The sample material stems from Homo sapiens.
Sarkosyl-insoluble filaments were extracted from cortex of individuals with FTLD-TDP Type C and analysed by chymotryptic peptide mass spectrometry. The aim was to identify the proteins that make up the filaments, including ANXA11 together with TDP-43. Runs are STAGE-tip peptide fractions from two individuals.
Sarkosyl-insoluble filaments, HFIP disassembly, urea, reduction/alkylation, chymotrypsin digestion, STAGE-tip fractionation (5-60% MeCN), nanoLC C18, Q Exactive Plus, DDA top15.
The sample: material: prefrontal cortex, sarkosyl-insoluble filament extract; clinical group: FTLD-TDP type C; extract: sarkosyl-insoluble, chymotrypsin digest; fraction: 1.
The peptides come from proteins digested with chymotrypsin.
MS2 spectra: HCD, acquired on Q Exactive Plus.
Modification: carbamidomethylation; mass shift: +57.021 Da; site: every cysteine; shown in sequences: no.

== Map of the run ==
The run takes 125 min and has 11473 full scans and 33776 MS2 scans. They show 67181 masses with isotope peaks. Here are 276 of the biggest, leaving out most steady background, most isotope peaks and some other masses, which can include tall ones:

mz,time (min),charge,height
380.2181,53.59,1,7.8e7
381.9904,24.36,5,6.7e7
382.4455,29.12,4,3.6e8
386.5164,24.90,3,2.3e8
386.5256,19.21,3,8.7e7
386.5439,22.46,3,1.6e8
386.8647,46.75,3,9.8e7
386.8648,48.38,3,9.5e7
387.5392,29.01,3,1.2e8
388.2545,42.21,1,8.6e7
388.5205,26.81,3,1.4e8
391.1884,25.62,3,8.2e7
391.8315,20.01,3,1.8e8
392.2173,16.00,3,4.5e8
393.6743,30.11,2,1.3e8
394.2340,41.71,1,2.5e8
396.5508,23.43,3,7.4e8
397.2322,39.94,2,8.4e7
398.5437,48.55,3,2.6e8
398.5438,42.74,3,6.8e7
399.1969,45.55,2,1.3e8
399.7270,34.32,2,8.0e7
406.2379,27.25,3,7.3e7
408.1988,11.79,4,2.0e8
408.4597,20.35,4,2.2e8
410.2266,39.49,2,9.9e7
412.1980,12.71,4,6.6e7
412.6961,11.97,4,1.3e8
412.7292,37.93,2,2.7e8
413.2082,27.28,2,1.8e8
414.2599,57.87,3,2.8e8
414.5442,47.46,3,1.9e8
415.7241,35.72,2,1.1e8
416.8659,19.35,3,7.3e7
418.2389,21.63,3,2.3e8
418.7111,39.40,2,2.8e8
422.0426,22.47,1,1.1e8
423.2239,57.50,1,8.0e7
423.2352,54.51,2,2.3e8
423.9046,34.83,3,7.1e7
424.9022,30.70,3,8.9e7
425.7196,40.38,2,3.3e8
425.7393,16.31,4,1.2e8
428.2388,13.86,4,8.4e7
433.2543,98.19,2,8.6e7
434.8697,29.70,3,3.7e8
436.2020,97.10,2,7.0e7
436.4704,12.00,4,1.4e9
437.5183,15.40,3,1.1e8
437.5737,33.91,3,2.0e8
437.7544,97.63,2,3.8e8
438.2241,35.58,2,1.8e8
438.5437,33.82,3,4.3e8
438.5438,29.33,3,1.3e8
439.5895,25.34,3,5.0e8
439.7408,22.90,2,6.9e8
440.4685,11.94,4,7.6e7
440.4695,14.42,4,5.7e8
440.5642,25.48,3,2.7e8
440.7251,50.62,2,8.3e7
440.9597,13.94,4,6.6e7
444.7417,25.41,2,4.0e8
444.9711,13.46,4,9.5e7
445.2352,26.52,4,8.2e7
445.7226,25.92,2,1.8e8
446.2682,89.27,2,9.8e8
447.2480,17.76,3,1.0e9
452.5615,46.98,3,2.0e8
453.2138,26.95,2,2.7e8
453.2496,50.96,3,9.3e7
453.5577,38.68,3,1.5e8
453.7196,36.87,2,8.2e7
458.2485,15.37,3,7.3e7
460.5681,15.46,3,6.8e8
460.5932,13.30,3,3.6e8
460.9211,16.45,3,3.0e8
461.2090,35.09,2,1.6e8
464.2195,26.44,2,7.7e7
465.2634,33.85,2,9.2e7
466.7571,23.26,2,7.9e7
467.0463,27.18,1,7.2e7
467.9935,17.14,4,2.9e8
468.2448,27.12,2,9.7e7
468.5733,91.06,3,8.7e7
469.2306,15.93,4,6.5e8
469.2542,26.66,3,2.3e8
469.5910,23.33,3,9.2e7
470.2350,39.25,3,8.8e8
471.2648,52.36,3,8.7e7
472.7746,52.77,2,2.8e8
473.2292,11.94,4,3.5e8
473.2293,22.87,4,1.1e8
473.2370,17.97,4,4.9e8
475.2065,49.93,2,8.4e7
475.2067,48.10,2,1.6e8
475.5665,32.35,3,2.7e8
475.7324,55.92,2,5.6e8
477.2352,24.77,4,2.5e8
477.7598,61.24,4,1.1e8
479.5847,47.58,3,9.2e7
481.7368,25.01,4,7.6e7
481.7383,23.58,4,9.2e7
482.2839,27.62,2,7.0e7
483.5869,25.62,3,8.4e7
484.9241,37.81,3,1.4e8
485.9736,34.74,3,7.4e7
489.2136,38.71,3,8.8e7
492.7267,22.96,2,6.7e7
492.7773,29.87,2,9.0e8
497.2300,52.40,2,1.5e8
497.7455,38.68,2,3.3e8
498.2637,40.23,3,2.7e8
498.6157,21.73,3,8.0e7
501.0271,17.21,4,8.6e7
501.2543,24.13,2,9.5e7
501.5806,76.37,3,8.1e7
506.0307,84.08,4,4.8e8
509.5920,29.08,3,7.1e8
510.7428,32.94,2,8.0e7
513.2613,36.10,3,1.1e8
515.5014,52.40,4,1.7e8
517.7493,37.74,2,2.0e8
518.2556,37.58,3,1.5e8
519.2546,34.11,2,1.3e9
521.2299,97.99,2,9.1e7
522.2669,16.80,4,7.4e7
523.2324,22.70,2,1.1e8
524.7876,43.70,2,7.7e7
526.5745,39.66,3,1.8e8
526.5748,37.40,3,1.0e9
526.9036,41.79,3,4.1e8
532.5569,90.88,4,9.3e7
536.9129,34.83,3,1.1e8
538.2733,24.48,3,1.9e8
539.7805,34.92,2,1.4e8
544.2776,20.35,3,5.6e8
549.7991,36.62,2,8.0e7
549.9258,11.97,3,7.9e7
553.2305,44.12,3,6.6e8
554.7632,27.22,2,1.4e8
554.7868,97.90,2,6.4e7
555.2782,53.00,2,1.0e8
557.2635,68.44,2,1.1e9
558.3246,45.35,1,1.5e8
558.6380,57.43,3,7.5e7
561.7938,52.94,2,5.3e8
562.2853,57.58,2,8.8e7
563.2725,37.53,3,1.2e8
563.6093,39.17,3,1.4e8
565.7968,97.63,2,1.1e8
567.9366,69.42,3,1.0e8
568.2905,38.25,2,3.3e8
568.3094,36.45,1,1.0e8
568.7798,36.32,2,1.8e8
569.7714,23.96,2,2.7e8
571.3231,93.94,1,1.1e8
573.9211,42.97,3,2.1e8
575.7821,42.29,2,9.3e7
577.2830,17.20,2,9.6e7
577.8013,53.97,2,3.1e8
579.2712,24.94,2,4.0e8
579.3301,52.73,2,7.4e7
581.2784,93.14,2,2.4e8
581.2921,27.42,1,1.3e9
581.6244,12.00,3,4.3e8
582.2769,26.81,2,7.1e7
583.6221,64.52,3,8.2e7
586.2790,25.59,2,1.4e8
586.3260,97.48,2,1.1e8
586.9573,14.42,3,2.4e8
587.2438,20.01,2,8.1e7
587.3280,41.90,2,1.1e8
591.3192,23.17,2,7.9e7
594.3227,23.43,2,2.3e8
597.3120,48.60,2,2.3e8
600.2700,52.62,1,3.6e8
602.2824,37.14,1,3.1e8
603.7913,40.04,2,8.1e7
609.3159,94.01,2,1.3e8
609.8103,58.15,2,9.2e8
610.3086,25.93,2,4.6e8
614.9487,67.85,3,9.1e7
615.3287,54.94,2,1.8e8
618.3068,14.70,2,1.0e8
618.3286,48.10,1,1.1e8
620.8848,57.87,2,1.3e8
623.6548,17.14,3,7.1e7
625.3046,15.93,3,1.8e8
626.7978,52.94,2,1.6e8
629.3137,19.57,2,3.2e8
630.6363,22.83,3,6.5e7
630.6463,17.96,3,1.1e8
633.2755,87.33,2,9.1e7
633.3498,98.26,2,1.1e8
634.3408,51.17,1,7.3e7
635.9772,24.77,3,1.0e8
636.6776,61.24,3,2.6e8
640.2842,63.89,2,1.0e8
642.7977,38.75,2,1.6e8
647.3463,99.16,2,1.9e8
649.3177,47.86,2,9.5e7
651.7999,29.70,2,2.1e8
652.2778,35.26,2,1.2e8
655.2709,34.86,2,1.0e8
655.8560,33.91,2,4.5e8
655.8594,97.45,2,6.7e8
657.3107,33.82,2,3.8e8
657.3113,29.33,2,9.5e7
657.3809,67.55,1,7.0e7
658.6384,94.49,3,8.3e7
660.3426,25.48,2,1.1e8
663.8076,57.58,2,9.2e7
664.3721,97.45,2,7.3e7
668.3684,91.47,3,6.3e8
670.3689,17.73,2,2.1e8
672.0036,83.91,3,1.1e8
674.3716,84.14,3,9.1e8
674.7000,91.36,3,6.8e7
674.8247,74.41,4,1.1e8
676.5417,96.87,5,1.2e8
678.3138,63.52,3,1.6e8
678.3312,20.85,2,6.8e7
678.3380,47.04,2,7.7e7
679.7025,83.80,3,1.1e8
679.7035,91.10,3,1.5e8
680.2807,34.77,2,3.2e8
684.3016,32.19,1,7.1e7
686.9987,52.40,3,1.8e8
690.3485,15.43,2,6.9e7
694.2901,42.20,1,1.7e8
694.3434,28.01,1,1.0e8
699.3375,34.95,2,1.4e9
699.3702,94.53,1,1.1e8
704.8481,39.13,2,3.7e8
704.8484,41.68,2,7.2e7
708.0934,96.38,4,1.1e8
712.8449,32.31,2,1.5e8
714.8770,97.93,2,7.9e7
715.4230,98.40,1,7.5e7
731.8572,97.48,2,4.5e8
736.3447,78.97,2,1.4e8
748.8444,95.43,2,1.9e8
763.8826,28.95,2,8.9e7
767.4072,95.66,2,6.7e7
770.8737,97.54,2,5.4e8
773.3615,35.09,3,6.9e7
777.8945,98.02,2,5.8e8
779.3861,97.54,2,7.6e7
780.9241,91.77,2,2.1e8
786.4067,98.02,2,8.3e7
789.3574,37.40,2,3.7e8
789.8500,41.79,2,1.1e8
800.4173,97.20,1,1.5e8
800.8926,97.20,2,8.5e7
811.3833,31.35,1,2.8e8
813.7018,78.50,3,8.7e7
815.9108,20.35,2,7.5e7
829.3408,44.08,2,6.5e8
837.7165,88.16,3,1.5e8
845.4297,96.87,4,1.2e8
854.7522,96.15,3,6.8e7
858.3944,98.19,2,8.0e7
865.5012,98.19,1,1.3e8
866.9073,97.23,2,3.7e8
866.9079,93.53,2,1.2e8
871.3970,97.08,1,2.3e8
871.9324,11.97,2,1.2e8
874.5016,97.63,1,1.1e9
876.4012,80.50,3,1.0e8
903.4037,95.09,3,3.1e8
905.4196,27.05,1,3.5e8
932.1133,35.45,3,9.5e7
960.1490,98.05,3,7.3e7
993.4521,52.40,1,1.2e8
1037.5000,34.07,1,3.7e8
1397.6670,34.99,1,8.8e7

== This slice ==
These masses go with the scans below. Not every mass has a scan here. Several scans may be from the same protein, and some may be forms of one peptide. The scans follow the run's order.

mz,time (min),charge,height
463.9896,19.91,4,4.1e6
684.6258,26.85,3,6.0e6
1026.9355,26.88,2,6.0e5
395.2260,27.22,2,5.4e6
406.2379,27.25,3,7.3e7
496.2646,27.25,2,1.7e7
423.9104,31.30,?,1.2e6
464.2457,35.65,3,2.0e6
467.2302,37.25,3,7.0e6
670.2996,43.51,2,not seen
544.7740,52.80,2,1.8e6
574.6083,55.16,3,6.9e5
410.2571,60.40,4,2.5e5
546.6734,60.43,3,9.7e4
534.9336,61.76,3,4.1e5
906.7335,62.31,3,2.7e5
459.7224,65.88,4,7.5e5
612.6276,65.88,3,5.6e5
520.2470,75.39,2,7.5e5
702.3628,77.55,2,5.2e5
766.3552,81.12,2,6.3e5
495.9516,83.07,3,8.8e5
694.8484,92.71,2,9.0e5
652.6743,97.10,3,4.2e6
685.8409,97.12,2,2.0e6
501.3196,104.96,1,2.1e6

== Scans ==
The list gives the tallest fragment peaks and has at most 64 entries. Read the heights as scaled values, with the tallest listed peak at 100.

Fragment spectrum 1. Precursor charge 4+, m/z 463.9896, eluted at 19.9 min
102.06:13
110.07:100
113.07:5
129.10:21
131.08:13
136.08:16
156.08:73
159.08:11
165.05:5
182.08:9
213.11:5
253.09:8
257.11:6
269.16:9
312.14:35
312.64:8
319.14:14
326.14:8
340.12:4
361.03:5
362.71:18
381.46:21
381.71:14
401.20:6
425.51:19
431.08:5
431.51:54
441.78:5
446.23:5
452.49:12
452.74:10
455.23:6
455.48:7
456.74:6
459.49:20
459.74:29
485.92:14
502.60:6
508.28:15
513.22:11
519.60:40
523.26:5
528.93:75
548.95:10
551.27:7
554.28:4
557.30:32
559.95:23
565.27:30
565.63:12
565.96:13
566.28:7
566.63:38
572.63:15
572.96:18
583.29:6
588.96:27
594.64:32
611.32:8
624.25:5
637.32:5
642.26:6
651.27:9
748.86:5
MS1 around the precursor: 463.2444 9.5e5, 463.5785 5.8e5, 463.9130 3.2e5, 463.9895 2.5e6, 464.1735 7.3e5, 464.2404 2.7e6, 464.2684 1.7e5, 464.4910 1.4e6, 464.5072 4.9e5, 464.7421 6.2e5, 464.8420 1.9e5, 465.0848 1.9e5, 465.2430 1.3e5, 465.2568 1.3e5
ID: ASGDRSARQAELGREIH, probability 0.99
Peak labels: 110.07 [Imm-H], 528.93 [b15(3+)], 156.08 [y1], 566.63 [b16(3+)], 594.64 [y16(3+)], 565.27 [b11(2+)], 459.74 [parent-NH3(4+)], 459.49 [parent-H2O(4+)], 362.71 [y6(2+)], 508.28 [y13(3+)], 485.92 [b14(3+)], 102.06 [Imm-E], 131.08 [a2], 565.96 [y15(3+)+i], 565.63 [y15(3+)], 159.08 [b2], 269.16 [y2], 611.32 [y5], 401.20 [b8(2+)], 446.23 [y16(4+)]

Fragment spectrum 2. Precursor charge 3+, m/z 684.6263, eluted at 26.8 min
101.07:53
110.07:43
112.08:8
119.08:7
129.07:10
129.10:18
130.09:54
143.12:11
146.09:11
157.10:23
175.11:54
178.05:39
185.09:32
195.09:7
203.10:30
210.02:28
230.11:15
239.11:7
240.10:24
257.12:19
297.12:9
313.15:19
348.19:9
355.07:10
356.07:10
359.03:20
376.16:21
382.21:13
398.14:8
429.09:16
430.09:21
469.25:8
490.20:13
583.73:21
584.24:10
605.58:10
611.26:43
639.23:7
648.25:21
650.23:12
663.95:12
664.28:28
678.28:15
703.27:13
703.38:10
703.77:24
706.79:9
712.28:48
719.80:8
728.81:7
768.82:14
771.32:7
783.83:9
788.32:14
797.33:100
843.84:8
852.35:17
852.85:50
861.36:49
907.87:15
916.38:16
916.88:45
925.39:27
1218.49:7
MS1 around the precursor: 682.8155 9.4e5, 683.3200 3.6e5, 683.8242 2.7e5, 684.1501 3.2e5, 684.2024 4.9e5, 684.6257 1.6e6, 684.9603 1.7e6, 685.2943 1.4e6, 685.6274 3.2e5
ID: TTQQGIQECREACGGHGY, probability 0.99
Peak labels: 797.33 [y14(2+)], 175.11 [a2], 101.07 [Imm-Q], 852.85 [y15-NH3(2+)], 861.36 [y15(2+)], 712.28 [y12(2+)], 916.88 [y16-NH3(2+)], 110.07 [Imm-H], 185.09 [b2-H2O], 203.10 [b2], 925.39 [y16(2+)], 648.25 [y11(2+)], 583.73 [y10(2+)], 376.16 [y3], 313.15 [b3-H2O], 257.12 [int. QQ], 852.35 [y15-H2O(2+)], 916.38 [y16-H2O(2+)], 230.11 [int. TQ], 788.32 [y14-H2O(2+)], 768.82 [y13(2+)], 490.20 [y5], 703.27 [y12-H2O(2+)], 650.23 [y6]

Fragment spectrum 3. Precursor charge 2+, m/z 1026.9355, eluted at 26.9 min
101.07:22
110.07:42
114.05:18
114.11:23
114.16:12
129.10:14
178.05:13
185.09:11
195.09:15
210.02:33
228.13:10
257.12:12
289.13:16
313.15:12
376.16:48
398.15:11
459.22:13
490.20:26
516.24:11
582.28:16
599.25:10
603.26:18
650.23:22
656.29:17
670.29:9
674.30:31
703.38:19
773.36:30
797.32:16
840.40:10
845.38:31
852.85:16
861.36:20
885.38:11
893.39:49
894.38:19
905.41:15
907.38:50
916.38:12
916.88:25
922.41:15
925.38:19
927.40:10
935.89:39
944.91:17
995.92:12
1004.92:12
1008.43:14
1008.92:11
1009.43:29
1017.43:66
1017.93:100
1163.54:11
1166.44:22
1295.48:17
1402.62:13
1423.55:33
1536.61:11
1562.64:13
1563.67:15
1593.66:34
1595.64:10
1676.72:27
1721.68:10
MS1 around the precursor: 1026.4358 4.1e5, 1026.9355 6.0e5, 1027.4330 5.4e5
ID: TTQQGIQECREACGGHGY picked at isotope +1, probability 0.99
Peak labels: 1017.93 [parent-NH3(2+)], 1017.43 [parent-H2O(2+)], 907.38 [b16(2+)], 376.16 [y3], 110.07 [Imm-H], 935.89 [b17(2+)], 1593.66 [y14], 1423.55 [y12], 1676.72 [b15], 490.20 [y5], 916.88 [y16-NH3(2+)], 1166.44 [y10], 650.23 [y6], 101.07 [Imm-Q], 861.36 [y15(2+)], 925.38 [y16(2+)], 1295.48 [y11], 852.85 [y15-NH3(2+)], 797.32 [y14(2+)], 195.09 [int. GH], 1402.62 [b12], 1562.64 [b13], 459.22 [b4], 257.12 [int. QQ], 916.38 [y16-H2O(2+)], 313.15 [b3-H2O], 185.09 [b2-H2O], 1536.61 [y13], 516.24 [b5], 927.40 [b17-NH3(2+)]

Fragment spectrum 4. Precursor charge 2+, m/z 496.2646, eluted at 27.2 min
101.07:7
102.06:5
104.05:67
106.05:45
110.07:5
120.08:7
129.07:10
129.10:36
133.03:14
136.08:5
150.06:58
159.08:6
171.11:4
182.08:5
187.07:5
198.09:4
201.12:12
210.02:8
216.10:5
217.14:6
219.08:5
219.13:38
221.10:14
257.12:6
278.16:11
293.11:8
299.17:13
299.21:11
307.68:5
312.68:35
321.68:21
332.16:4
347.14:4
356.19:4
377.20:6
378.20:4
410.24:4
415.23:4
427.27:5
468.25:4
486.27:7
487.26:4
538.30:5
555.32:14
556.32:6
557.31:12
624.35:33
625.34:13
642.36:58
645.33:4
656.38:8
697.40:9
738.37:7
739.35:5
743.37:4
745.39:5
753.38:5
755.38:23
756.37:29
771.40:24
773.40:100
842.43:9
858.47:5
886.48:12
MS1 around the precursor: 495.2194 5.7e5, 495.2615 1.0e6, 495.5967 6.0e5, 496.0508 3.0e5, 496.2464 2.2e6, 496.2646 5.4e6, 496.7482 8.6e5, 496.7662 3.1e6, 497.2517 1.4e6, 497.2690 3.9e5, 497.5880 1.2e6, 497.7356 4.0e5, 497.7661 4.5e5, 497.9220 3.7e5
ID: KAVQQSMLS, probability 0.99
Peak labels: 773.40 [b7], 104.05 [Imm-M], 642.36 [b6], 106.05 [y1], 219.13 [y2], 312.68 [b6-H2O(2+)], 624.35 [b6-H2O], 756.37 [b7-NH3], 755.38 [b7-H2O], 321.68 [b6(2+)], 555.32 [b5], 299.17 [int. AVQ], 201.12 [y2-H2O], 886.48 [b8], 278.16 [b5(2+)], 299.21 [b3], 101.07 [Imm-Q], 257.12 [int. QQ], 427.27 [b4], 538.30 [b5-NH3], 219.08 [int. SM], 216.10 [int. QS], 356.19 [int. VQQ], 487.26 [parent-H2O(2+)], 198.09 [int. QS-H2O], 171.11 [int. AV], 378.20 [b7-H2O(2+)], 347.14 [int. QSM], 410.24 [b4-NH3], 332.16 [y3-H2O]

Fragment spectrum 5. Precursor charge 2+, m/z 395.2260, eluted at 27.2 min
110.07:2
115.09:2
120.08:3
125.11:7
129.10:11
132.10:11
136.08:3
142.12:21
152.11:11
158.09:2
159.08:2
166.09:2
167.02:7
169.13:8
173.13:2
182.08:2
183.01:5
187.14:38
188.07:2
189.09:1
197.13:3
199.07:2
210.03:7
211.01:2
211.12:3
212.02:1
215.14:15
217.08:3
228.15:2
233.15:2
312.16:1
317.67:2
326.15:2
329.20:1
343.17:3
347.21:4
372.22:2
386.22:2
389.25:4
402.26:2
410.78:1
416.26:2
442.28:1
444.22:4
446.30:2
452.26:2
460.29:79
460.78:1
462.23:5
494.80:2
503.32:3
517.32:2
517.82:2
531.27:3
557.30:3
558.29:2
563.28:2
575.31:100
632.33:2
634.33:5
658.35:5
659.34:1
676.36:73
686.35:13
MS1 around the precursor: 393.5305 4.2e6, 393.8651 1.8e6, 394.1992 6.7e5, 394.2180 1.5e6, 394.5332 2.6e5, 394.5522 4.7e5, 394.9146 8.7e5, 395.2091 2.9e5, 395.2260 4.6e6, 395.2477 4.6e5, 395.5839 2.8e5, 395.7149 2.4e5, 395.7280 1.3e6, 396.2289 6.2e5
ID: LTDARTL, probability 0.95
Peak labels: 575.31 [y5], 460.29 [y4], 676.36 [y6], 187.14 [a2], 215.14 [b2], 132.10 [y1], 658.35 [b6], 389.25 [y3], 444.22 [int. TDAR], 197.13 [b2-H2O], 217.08 [int. TD], 343.17 [int. DAR], 557.30 [b5], 372.22 [y3-NH3], 228.15 [int. AR], 233.15 [y2], 199.07 [int. TD-H2O], 386.22 [parent-H2O(2+)], 558.29 [y5-NH3], 189.09 [int. TD-CO], 329.20 [int. ART], 312.16 [b3-H2O], 442.28 [y4-H2O]

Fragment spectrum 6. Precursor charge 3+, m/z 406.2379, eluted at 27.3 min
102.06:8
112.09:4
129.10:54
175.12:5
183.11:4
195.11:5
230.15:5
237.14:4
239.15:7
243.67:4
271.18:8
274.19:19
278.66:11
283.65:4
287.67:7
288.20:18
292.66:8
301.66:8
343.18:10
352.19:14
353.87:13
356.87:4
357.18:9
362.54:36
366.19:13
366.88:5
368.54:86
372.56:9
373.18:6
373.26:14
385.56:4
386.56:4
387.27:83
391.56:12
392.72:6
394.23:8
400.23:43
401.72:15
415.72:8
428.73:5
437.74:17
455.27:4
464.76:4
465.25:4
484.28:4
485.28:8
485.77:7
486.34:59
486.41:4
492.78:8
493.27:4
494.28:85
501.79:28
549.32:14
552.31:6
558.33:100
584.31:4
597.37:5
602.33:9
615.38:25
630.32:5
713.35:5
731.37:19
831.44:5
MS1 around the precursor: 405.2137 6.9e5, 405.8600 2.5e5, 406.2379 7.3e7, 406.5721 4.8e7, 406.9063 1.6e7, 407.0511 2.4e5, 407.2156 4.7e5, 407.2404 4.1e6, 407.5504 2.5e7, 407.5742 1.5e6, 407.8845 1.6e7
ID: TKRSEEVVRL, probability 0.99
Peak labels: 558.33 [y9(2+)], 494.28 [y8(2+)], 387.27 [y3], 486.34 [y4], 400.23 [parent-H2O(3+)], 615.38 [y5], 731.37 [b6], 288.20 [y2], 549.32 [y9-H2O(2+)], 366.19 [b6(2+)], 372.56 [y9(3+)], 357.18 [b6-H2O(2+)], 602.33 [b5], 292.66 [b5-H2O(2+)], 271.18 [y2-NH3], 415.72 [b7(2+)], 485.28 [y8-H2O(2+)], 301.66 [b5(2+)], 102.06 [Imm-E], 485.77 [y8-NH3(2+)], 373.18 [int. RSE], 597.37 [y5-H2O], 713.35 [b6-H2O], 230.15 [b2], 112.09 [Imm-R-NH3], 243.67 [y4(2+)], 237.14 [b4(2+)], 465.25 [b8(2+)], 455.27 [b4-H2O], 584.31 [b5-H2O]

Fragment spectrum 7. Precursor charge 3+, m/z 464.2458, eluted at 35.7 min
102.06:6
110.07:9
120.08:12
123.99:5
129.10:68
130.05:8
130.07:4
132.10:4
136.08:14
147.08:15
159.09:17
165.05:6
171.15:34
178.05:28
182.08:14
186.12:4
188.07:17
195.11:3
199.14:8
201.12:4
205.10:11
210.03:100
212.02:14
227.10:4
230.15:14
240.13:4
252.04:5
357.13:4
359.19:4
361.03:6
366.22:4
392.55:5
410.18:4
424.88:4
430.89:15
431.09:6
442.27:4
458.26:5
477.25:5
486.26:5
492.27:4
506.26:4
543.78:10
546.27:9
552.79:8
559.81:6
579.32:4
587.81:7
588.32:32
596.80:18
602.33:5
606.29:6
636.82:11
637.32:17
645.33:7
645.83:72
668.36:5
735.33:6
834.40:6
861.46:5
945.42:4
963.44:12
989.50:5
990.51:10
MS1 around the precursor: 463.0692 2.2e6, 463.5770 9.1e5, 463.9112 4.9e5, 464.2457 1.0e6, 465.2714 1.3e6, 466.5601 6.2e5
ID: VVTKEVEEKGSW, probability 0.99
Peak labels: 171.15 [a2], 596.80 [y10(2+)], 159.09 [Imm-W], 637.32 [y11-H2O(2+)], 963.44 [y8], 205.10 [y1], 546.27 [y9(2+)], 199.14 [b2], 834.40 [y7], 102.06 [Imm-E], 735.33 [y6], 606.29 [y5], 477.25 [y4]

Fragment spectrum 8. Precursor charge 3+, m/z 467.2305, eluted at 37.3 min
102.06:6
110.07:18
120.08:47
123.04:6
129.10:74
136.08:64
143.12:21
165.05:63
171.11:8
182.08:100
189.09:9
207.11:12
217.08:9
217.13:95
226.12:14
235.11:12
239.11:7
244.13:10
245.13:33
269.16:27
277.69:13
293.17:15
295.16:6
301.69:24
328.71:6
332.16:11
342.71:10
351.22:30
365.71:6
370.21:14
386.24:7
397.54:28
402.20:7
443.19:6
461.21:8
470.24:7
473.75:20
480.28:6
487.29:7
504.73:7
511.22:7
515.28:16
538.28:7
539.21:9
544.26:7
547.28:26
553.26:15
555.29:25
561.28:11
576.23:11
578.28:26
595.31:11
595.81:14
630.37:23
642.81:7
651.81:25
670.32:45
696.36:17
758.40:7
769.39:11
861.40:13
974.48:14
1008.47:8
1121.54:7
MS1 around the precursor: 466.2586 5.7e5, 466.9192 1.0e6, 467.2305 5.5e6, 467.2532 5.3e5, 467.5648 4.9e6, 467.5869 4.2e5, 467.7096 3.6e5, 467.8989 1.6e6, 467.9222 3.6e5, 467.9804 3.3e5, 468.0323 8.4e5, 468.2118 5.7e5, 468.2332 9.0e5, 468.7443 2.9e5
ID: PFSEDKTDKGIY, probability 0.99
Peak labels: 182.08 [y1], 217.13 [a2], 136.08 [Imm-Y], 120.08 [Imm-F], 245.13 [b2], 578.28 [y10(2+)], 651.81 [y11(2+)], 143.12 [int. GI-CO], 696.36 [y6], 553.26 [b10(2+)], 207.11 [int. FS-CO], 235.11 [int. FS], 595.31 [y5], 332.16 [b3], 576.23 [b5], 244.13 [int. DK], 189.09 [int. SE-CO], 217.08 [int. SE], 171.11 [int. GI], 544.26 [b10-H2O(2+)], 402.20 [int. TDKG], 642.81 [y11-H2O(2+)], 470.24 [y8(2+)], 480.28 [y4], 102.06 [Imm-E], 443.19 [b4-H2O], 295.16 [y2]

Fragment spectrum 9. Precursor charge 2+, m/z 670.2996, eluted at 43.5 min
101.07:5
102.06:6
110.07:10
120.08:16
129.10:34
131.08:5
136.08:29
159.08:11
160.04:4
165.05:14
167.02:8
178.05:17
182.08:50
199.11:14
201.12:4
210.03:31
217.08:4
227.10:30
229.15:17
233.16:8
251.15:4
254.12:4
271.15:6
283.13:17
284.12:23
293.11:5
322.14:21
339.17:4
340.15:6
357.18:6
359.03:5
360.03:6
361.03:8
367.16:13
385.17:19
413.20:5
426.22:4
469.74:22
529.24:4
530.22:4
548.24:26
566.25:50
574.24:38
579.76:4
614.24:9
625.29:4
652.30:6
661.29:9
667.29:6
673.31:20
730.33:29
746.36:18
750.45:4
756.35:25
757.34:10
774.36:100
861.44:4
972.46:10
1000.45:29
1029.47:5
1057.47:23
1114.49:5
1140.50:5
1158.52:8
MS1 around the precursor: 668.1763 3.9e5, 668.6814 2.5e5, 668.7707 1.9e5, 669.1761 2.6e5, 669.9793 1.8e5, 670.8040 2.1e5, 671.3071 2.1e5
ID: NRMGDVTPEGTY, probability 0.99
Peak labels: 774.36 [b7], 182.08 [y1], 566.25 [y5], 574.24 [b5], 227.10 [int. PE], 136.08 [Imm-Y], 1000.45 [b9], 548.24 [y5-H2O], 756.35 [b7-H2O], 284.12 [int. PEG], 1057.47 [b10], 322.14 [y3-H2O], 673.31 [b6], 385.17 [int. TPEG], 746.36 [a7], 283.13 [y2], 199.11 [int. TP], 159.08 [int. GT], 972.46 [a9], 661.29 [parent-H2O(2+)], 1158.52 [b11], 340.15 [y3], 102.06 [Imm-E], 667.29 [y6], 271.15 [b2], 1140.50 [b11-H2O], 131.08 [int. GT-CO], 579.76 [b11(2+)], 254.12 [b2-NH3], 529.24 [b10(2+)], 201.12 [int. VT]

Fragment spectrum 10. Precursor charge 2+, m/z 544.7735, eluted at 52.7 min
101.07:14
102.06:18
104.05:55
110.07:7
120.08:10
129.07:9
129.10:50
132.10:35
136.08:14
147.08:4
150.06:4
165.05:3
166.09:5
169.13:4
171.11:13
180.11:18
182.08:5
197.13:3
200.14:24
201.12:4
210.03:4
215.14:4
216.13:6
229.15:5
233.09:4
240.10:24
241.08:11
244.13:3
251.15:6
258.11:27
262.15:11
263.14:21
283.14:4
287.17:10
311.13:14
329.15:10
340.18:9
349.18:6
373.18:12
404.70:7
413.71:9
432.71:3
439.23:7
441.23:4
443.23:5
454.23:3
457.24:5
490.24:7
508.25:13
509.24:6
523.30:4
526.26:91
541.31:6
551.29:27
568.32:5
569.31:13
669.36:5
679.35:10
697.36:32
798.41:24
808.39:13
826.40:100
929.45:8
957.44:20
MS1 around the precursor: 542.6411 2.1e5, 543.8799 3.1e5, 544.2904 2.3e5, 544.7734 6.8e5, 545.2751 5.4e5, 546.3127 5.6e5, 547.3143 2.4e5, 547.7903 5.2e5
ID: ESRPVQEML, probability 0.99
Peak labels: 826.40 [b7], 104.05 [Imm-M], 132.10 [y1], 697.36 [b6], 258.11 [int. QE], 551.29 [b5-H2O], 798.41 [a7], 240.10 [int. QE-H2O], 263.14 [y2], 957.44 [b8], 102.06 [a1], 101.07 [Imm-Q], 808.39 [b7-H2O], 569.31 [b5], 373.18 [b3], 679.35 [b6-H2O], 413.71 [b7(2+)], 340.18 [b6-H2O(2+)], 929.45 [a8], 404.70 [b7-H2O(2+)], 349.18 [b6(2+)], 541.31 [a5], 669.36 [a6], 169.13 [int. PV-CO], 454.23 [int. PVQE], 197.13 [int. PV]

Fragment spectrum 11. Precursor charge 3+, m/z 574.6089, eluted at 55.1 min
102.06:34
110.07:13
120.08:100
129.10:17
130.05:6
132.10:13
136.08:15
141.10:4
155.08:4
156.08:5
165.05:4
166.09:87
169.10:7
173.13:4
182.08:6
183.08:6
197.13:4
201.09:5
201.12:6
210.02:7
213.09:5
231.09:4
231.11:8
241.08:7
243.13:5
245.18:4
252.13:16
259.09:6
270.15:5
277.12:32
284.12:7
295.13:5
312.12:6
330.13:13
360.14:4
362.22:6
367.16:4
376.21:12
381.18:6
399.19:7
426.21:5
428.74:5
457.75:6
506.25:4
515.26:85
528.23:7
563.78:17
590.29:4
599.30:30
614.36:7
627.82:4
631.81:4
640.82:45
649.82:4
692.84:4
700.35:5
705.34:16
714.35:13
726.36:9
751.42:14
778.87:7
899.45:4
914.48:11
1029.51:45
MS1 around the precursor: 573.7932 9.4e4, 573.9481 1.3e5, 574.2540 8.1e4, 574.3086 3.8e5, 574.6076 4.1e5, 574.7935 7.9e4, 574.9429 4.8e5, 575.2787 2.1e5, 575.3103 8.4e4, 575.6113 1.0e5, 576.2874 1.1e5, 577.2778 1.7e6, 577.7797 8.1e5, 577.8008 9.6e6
ID: AIRTTAHYDPATEEF, probability 0.99
Peak labels: 120.08 [Imm-F], 166.09 [y1], 515.26 [b9(2+)], 640.82 [b12-H2O(2+)], 1029.51 [b9], 102.06 [Imm-E], 277.12 [y2-H2O], 599.30 [b11(2+)], 563.78 [b10(2+)], 705.34 [b13-H2O(2+)], 252.13 [int. PAT-H2O], 136.08 [Imm-Y], 751.42 [b7], 714.35 [b13(2+)], 110.07 [Imm-H], 376.21 [b7(2+)], 914.48 [b8], 614.36 [b6], 169.10 [int. PA], 399.19 [int. PATE], 778.87 [b14(2+)], 284.12 [int. DPA], 241.08 [int. EE-H2O], 528.23 [int. PATEE], 457.75 [b8(2+)], 259.09 [int. EE], 295.13 [y2], 213.09 [int. DP], 270.15 [int. PAT], 590.29 [b11-H2O(2+)], 649.82 [b12(2+)], 231.09 [int. TE], 506.25 [b9-H2O(2+)], 360.14 [int. TEE], 141.10 [int. PA-CO]

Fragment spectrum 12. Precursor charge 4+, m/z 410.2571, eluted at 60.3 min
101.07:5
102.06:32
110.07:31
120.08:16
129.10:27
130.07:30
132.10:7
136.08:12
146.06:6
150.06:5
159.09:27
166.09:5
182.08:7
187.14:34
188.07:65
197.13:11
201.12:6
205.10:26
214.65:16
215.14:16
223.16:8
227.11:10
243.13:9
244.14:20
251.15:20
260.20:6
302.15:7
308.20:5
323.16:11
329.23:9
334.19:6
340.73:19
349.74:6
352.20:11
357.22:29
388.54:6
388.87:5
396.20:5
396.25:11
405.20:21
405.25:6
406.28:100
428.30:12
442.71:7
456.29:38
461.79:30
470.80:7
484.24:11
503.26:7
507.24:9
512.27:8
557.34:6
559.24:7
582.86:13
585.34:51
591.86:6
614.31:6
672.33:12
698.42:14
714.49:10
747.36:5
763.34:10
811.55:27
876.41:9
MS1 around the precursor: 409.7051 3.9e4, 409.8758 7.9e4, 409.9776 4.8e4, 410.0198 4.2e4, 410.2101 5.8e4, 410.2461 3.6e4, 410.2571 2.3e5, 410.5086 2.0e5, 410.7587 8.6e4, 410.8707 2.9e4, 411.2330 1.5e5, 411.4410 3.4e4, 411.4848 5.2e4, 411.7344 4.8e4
ID: SRLVEIEPGKRIKL, probability 0.99
Peak labels: 406.28 [y7(2+)], 585.34 [b5], 456.29 [b4], 187.14 [y3(2+)], 102.06 [Imm-E], 461.79 [y8-H2O(2+)], 357.22 [b3], 811.55 [y7], 244.14 [b2], 215.14 [int. EI-CO], 698.42 [b6], 582.86 [y10-H2O(2+)], 428.30 [a4], 227.11 [b2-NH3], 714.49 [y6], 243.13 [int. EI], 329.23 [a3], 470.80 [y8(2+)], 132.10 [y1], 260.20 [y2], 591.86 [y10(2+)], 557.34 [a5]

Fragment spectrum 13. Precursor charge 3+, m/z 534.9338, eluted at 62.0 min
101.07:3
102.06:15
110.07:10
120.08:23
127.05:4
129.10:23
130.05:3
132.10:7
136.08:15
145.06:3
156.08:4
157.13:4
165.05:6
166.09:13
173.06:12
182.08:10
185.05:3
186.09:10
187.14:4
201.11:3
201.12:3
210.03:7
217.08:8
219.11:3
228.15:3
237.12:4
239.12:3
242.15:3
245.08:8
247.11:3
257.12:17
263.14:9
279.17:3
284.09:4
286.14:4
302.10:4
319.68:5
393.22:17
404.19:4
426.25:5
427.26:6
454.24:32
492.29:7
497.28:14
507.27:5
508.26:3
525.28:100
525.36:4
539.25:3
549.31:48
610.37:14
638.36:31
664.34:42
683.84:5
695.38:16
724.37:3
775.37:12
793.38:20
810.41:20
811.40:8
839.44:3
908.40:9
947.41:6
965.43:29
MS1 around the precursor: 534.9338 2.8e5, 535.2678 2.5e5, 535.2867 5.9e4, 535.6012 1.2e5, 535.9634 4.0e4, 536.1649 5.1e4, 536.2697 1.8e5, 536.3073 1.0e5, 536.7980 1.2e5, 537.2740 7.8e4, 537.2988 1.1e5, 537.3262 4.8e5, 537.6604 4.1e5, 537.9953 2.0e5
ID: RAPEALGDEDGVRAF, probability 0.99
Peak labels: 525.28 [b5], 549.31 [y5], 664.34 [y6], 454.24 [b4], 638.36 [b6], 965.43 [y9], 120.08 [Imm-F], 810.41 [b8], 793.38 [y7], 393.22 [y3], 695.38 [b7], 102.06 [Imm-E], 610.37 [a6], 497.28 [a5], 166.09 [y1], 775.37 [y7-H2O], 173.06 [int. GD], 908.40 [y8], 263.14 [b5(2+)], 245.08 [int. DE], 217.08 [int. DE-CO], 492.29 [y4], 947.41 [y9-H2O], 683.84 [b13(2+)], 507.27 [b5-H2O], 426.25 [a4], 319.68 [b6(2+)], 286.14 [int. LGD], 237.12 [y2], 284.09 [int. GDE-H2O], 302.10 [int. GDE], 145.06 [int. GD-CO], 228.15 [b2], 219.11 [b4-NH3(2+)], 242.15 [int. ALG]

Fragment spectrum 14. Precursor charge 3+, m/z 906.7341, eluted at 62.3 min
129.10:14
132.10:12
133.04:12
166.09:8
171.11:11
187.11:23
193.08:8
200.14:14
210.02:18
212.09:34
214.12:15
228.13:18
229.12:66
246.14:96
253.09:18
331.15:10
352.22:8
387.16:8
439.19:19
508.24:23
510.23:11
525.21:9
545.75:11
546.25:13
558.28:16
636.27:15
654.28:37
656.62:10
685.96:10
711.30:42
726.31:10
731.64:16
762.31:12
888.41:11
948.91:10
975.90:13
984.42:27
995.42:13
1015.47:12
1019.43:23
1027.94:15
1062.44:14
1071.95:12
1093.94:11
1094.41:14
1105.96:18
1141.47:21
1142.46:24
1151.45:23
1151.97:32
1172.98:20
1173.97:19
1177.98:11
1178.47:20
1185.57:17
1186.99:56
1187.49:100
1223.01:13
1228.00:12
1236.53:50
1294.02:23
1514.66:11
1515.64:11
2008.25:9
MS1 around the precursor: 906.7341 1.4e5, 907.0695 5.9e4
ID: SVHDSQGPPNANEDYREASSCAVNL picked at isotope +1, probability 0.99
Peak labels: 1187.49 [b12-NH3], 246.14 [y2], 229.12 [y2-NH3], 1186.99 [b22(2+)], 1236.53 [b23(2+)], 711.30 [b7], 654.28 [b6], 984.42 [b18(2+)], 1142.46 [b21-H2O(2+)], 187.11 [b2], 1019.43 [b19-NH3(2+)], 1178.47 [b22-NH3(2+)], 439.19 [b4], 228.13 [y2-H2O], 253.09 [int. HD], 1027.94 [b19(2+)], 214.12 [int. VN], 636.27 [b6-H2O], 1062.44 [b20-H2O(2+)], 995.42 [y18-NH3(2+)], 546.25 [b11(2+)+i], 975.90 [b18-NH3(2+)], 1228.00 [b23-NH3(2+)], 132.10 [y1], 133.04 [Imm-C(cam)], 545.75 [b11(2+)], 510.23 [b10(2+)], 1177.98 [b22-H2O(2+)], 171.11 [int. AV], 948.91 [b17(2+)]

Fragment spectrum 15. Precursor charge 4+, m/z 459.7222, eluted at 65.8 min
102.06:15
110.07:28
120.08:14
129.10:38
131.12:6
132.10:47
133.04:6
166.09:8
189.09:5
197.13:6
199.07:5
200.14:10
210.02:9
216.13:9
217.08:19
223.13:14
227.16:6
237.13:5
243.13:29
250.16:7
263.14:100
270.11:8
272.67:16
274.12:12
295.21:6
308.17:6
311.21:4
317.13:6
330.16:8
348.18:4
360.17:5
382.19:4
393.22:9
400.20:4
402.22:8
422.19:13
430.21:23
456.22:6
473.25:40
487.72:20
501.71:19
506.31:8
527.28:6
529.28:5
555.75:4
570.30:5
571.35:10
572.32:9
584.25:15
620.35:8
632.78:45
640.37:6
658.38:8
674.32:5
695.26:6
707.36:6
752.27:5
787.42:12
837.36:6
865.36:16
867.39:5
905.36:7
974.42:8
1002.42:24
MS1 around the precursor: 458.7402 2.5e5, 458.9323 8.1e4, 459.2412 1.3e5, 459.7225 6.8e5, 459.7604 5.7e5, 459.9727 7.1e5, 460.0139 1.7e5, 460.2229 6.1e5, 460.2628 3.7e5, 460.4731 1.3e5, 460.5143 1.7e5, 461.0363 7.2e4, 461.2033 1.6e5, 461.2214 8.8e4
ID: AKLCVPGDQCHGLHPF, probability 0.99
Peak labels: 263.14 [y2], 632.78 [y11(2+)], 473.25 [b4], 110.07 [Imm-H], 584.25 [y10(2+)], 120.08 [Imm-F], 422.19 [y11(3+)], 200.14 [b2], 572.32 [b5], 270.11 [int. PGD], 402.22 [int. KLC], 166.09 [y1], 295.21 [b3-H2O], 695.26 [int. PGDQCH], 133.04 [Imm-C(cam)], 308.17 [int. HGL], 707.36 [y6], 456.22 [b4-NH3], 570.30 [y5], 237.13 [b4(2+)], 867.39 [y7], 555.75 [y9(2+)], 382.19 [y3-H2O], 400.20 [y3]

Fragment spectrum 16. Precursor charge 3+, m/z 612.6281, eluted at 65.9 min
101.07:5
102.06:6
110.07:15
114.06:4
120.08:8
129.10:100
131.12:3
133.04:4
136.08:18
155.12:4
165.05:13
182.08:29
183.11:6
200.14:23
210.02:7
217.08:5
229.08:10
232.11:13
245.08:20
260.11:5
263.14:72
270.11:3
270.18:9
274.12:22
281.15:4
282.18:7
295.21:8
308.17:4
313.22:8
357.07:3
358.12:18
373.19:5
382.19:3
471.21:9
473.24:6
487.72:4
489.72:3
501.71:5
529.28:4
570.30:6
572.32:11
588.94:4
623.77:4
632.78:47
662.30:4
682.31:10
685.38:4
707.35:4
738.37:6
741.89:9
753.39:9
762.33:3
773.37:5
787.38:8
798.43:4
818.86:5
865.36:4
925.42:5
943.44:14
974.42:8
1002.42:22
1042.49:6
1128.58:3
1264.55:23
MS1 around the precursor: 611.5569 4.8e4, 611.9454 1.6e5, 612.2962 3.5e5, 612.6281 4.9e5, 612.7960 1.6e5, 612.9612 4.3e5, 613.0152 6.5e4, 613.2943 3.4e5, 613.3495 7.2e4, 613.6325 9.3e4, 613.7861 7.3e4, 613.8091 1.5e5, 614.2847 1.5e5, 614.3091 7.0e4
The same neutral mass as scan 15, at another charge and at about the same time. Shared peaks include scan 15's b2, b5, y2, y5, y6 and y11(2+).
ID: AKLCVPGDQCHGLHPF, probability 0.99
Peak labels: 263.14 [y2], 632.78 [y11(2+)], 1264.55 [y11], 200.14 [b2], 110.07 [Imm-H], 572.32 [b5], 682.31 [y12(2+)], 120.08 [Imm-F], 313.22 [b3], 787.38 [b14(2+)], 295.21 [b3-H2O], 570.30 [y5], 183.11 [b2-NH3], 818.86 [y14(2+)], 373.19 [int. LCV], 101.07 [Imm-Q], 707.35 [y6], 662.30 [b12(2+)], 133.04 [Imm-C(cam)], 623.77 [y11-H2O(2+)], 588.94 [y15(3+)], 308.17 [int. HGL], 382.19 [y3-H2O], 489.72 [y8-NH3(2+)], 762.33 [y13(2+)], 270.11 [int. PGD]

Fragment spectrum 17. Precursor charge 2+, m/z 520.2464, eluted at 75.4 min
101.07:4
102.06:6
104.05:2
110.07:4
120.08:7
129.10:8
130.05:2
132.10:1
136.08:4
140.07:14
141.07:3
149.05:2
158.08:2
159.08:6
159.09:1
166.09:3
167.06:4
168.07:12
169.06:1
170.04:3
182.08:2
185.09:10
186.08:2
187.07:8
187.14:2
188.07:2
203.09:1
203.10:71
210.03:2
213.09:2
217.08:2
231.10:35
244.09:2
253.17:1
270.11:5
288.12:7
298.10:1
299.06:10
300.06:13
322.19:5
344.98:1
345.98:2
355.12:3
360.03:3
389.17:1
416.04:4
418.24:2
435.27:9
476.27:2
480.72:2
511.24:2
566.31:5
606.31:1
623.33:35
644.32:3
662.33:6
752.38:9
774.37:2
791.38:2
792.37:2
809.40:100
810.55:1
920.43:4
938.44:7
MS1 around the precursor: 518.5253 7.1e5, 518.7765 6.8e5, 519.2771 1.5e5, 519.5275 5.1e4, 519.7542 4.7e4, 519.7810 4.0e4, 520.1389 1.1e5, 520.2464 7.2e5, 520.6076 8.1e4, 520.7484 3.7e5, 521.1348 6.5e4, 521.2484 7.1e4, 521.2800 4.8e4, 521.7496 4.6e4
ID: TEGEGMLRF, probability 0.99
Peak labels: 809.40 [y7], 203.10 [a2], 231.10 [b2], 623.33 [y5], 752.38 [y6], 435.27 [y3], 187.07 [int. EG], 288.12 [b3], 120.08 [Imm-F], 938.44 [y8], 159.08 [int. EG-CO], 102.06 [Imm-E], 270.11 [b3-H2O], 322.19 [y2], 566.31 [y4], 920.43 [y8-H2O], 166.09 [y1], 511.24 [parent-H2O(2+)], 791.38 [y7-H2O], 792.37 [y7-NH3], 244.09 [int. GEG], 213.09 [b2-H2O], 418.24 [y3-NH3], 104.05 [Imm-M], 169.06 [int. EG-H2O], 606.31 [y5-NH3]

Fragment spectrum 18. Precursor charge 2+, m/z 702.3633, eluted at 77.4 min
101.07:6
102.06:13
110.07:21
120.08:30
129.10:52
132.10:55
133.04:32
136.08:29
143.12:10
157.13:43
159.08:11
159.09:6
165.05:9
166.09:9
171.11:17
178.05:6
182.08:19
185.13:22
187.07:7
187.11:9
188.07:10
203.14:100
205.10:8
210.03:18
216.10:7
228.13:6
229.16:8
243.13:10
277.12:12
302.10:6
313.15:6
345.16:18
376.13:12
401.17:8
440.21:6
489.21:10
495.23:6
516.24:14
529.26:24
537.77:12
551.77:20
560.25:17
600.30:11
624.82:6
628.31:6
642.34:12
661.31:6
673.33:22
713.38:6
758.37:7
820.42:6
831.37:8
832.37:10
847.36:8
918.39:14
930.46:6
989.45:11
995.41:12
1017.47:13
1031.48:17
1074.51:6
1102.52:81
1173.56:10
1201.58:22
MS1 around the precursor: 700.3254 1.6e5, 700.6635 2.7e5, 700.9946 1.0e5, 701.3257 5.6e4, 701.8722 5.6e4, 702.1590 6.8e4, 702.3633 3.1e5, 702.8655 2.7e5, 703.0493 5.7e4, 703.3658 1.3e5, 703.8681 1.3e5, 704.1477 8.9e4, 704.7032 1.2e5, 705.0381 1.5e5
ID: ALCSQLKDDAVAL, probability 0.98
Peak labels: 203.14 [y2], 1102.52 [b10], 132.10 [y1], 157.13 [a2], 133.04 [Imm-C(cam)], 1201.58 [b11], 185.13 [b2], 673.33 [b6], 551.77 [b10(2+)], 345.16 [b3], 1031.48 [b9], 560.25 [b5], 171.11 [int. AV], 516.24 [b9(2+)], 376.13 [int. CSQ], 159.08 [int. DA-CO], 489.21 [int. LCSQ], 143.12 [int. AV-CO], 401.17 [int. DDAV], 216.10 [int. SQ], 187.07 [int. DA], 302.10 [int. DDA], 101.07 [Imm-Q], 713.38 [y7-H2O]

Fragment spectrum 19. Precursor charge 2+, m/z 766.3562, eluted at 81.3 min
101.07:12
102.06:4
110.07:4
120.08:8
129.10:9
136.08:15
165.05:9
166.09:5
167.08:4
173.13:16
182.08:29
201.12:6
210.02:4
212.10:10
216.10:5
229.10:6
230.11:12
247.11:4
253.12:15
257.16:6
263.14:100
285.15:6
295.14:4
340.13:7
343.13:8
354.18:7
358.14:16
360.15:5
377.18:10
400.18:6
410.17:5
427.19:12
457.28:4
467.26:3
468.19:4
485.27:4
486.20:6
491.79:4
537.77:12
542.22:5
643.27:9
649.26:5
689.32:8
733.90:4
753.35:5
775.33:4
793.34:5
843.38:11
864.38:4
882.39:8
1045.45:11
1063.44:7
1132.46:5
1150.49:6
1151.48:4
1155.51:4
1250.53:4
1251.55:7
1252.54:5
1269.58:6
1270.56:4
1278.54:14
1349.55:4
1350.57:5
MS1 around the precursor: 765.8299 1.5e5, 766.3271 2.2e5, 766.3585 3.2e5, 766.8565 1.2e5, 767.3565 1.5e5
ID: SIGGGIDQDPSQNPF, probability 0.90
Peak labels: 263.14 [y2], 173.13 [a2], 427.19 [int. PSQN], 101.07 [Imm-Q], 843.38 [b9], 377.18 [y3], 689.32 [y6], 120.08 [Imm-F], 1251.55 [b13-H2O], 354.18 [b5-H2O], 1269.58 [b13], 201.12 [b2], 285.15 [int. IGGG], 360.15 [y3-NH3], 1252.54 [b13-NH3], 166.09 [y1], 457.28 [a6], 485.27 [b6], 467.26 [b6-H2O]

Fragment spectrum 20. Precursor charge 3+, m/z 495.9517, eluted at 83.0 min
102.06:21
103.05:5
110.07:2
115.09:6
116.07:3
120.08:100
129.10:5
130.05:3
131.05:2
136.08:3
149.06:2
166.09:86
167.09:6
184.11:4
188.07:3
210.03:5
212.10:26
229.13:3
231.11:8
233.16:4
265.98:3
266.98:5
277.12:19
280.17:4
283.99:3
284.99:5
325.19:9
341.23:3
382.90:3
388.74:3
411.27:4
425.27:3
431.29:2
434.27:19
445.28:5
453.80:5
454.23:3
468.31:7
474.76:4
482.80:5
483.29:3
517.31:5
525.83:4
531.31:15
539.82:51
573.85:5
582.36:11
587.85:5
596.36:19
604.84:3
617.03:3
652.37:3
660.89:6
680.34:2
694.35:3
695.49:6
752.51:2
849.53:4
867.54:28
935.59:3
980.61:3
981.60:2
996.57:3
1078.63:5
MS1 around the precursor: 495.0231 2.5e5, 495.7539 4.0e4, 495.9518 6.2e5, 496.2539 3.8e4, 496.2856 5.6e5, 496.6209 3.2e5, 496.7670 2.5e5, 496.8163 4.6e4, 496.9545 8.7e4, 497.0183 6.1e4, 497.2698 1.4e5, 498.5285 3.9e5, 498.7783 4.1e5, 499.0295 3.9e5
ID: LARKLIGDPNLEF, probability 0.99
Peak labels: 120.08 [Imm-F], 166.09 [y1], 539.82 [b10(2+)], 867.54 [b8], 212.10 [int. PN], 102.06 [Imm-E], 596.36 [b11(2+)], 434.27 [b8(2+)], 277.12 [y2-H2O], 531.31 [b10-NH3(2+)], 325.19 [int. PNL], 695.49 [b6], 660.89 [b12(2+)], 167.09 [y1+i], 1078.63 [b10], 482.80 [b9(2+)], 587.85 [b11-NH3(2+)], 849.53 [b8-H2O], 184.11 [int. PN-CO], 341.23 [b3], 454.23 [int. PNLE], 425.27 [b8-H2O(2+)], 652.37 [b12-NH3(2+)], 752.51 [b7]

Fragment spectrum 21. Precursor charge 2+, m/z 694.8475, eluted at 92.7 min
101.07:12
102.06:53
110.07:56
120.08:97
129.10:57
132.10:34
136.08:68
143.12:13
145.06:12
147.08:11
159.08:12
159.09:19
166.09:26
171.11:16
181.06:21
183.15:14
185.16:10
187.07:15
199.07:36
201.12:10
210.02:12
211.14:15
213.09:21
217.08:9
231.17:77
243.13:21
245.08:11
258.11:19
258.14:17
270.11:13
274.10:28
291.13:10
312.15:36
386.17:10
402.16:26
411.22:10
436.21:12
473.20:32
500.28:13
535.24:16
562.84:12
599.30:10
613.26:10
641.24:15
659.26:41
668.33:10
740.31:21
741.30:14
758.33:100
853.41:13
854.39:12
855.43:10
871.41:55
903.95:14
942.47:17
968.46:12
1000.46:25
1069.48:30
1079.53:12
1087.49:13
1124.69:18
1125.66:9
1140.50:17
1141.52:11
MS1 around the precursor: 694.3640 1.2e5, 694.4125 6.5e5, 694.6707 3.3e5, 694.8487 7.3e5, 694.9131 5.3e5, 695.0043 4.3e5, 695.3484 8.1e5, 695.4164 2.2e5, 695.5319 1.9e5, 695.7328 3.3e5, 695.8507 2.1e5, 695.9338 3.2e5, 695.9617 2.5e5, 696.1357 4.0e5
ID: SGEQAGEVLESAVL, probability 0.99
Peak labels: 758.33 [b8], 231.17 [y2], 871.41 [b9], 102.06 [Imm-E], 659.26 [b7], 132.10 [y1], 473.20 [b5], 1069.48 [b11-H2O], 274.10 [b3], 402.16 [b4], 1000.46 [b10], 258.11 [int. AGE], 258.14 [int. SAV], 741.30 [b8-NH3], 853.41 [b9-H2O], 1087.49 [b11], 500.28 [y5-H2O], 101.07 [Imm-Q], 145.06 [b2], 854.39 [b9-NH3], 386.17 [int. GEQA]

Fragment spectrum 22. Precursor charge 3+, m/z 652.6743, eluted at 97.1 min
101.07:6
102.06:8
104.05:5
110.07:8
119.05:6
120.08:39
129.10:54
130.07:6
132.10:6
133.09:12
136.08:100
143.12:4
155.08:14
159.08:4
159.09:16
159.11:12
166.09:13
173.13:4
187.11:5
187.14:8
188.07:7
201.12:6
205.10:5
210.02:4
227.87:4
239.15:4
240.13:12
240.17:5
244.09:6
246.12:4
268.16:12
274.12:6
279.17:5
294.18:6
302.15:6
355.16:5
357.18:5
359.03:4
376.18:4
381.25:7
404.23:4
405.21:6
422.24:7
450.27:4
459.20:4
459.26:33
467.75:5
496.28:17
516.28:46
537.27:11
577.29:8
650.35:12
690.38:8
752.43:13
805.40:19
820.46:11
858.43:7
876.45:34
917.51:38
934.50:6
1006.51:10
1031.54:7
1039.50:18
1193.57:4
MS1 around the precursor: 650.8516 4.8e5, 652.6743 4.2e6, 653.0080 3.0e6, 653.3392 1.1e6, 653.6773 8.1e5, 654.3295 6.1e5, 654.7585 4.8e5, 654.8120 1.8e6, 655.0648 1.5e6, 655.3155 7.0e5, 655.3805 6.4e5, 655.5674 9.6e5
ID: KSVDFLDAYPGILDQKF, probability 0.99
Peak labels: 136.08 [Imm-Y], 120.08 [Imm-F], 917.51 [y8], 876.45 [b8], 459.26 [y8(2+)], 805.40 [b7], 1039.50 [b9], 496.28 [int. PGILD], 155.08 [int. PG], 166.09 [y1], 159.11 [int. SV-CO], 268.16 [int. PGI], 650.35 [y5], 537.27 [y4], 820.46 [y7], 577.29 [b5], 690.38 [b6], 422.24 [y3], 858.43 [b8-H2O], 381.25 [int. PGIL], 405.21 [y3-NH3], 294.18 [y2], 244.09 [int. DQ], 101.07 [Imm-Q], 187.11 [int. SV], 357.18 [int. LDQ], 1193.57 [b11], 404.23 [y3-H2O]

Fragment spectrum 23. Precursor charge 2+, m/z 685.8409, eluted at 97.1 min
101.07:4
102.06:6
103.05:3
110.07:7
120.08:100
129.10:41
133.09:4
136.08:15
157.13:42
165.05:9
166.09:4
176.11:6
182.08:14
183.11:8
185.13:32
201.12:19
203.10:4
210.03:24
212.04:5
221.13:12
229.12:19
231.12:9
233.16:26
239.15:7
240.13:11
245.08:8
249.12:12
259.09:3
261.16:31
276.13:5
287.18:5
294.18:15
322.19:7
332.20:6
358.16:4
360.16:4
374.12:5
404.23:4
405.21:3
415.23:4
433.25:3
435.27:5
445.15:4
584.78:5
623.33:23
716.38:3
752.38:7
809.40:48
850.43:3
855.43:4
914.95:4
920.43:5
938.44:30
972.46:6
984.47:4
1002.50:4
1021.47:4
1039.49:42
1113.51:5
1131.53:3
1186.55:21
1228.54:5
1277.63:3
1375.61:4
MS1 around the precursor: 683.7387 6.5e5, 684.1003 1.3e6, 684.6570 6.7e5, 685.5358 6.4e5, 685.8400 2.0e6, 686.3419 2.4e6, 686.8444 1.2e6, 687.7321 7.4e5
Against scan 17, this peptide measures about 331.19 Da heavier. Shared peaks include that scan's y1, y2, y3, y5, y6, y7 and y8.
ID: ALFTEGEGMLRF, probability 0.99
Peak labels: 120.08 [Imm-F], 809.40 [y7], 1039.49 [y9], 157.13 [a2], 185.13 [b2], 261.16 [int. LF], 938.44 [y8], 233.16 [int. LF-CO], 623.33 [y5], 1186.55 [y10], 221.13 [int. FT-CO], 249.12 [int. FT], 752.38 [y6], 322.19 [y2], 332.20 [b3], 102.06 [Imm-E], 435.27 [y3], 584.78 [y10-H2O(2+)], 920.43 [y8-H2O], 166.09 [y1], 1021.47 [y9-H2O], 415.23 [b4-H2O], 433.25 [b4]

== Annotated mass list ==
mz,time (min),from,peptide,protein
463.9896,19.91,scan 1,ASGDRSARQAELGREIH,ACOX3
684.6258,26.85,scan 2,TTQQGIQECREACGGHGY,ACOX3
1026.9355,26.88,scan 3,TTQQGIQECREACGGHGY picked at isotope +1,ACOX3
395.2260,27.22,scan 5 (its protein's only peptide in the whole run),LTDARTL,RAB4B (rests on one peptide)
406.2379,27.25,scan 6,TKRSEEVVRL,TAX1BP3
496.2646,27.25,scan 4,KAVQQSMLS,TAX1BP3
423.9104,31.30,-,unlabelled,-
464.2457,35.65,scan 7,VVTKEVEEKGSW,JOSD2
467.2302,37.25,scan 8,PFSEDKTDKGIY,TAX1BP3
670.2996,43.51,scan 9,NRMGDVTPEGTY,ACOX3
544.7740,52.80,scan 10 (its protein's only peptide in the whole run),ESRPVQEML,GPD1L (rests on one peptide)
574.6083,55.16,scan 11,AIRTTAHYDPATEEF,ACOX3
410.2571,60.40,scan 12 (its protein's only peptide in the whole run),SRLVEIEPGKRIKL,RAB39B (rests on one peptide)
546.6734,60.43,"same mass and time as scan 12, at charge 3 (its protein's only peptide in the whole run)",SRLVEIEPGKRIKL,RAB39B (rests on one peptide)
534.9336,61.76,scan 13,RAPEALGDEDGVRAF,JOSD2
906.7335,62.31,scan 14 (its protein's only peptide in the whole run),SVHDSQGPPNANEDYREASSCAVNL picked at isotope +1,STK39 (rests on one peptide)
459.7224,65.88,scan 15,AKLCVPGDQCHGLHPF,ACOX3
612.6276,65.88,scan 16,AKLCVPGDQCHGLHPF,ACOX3
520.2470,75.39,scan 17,TEGEGMLRF,ACOX3
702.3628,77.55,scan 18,ALCSQLKDDAVAL,ACOX3
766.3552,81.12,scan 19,SIGGGIDQDPSQNPF,TAX1BP3
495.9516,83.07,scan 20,LARKLIGDPNLEF,RAN
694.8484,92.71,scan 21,SGEQAGEVLESAVL,ACOX3
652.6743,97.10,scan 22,KSVDFLDAYPGILDQKF,ACOX3
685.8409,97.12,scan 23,ALFTEGEGMLRF,ACOX3
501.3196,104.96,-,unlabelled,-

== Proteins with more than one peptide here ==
- Scans 1, 2, 3, 9, 11, 15, 16, 17, 18, 21, 22 and 23: 10 peptides of Peroxisomal acyl-coenzyme A oxidase 3 (ACOX3, O15254). These scans cover residues 36-47, 169-183, 211-226, 275-286, 385-401, 414-431, 484-500 and 614-640 of its 700 residues.
- Scans 4, 6, 8 and 19: 4 peptides of Tax1-binding protein 3 (TAX1BP3, O14907). These scans cover residues 32-56, 98-107 and 116-124 of its 124 residues.
- Scans 7 and 13: 2 peptides of Josephin-2 (JOSD2, Q8TAC2). These scans cover residues 144-158 and 173-184 of its 188 residues.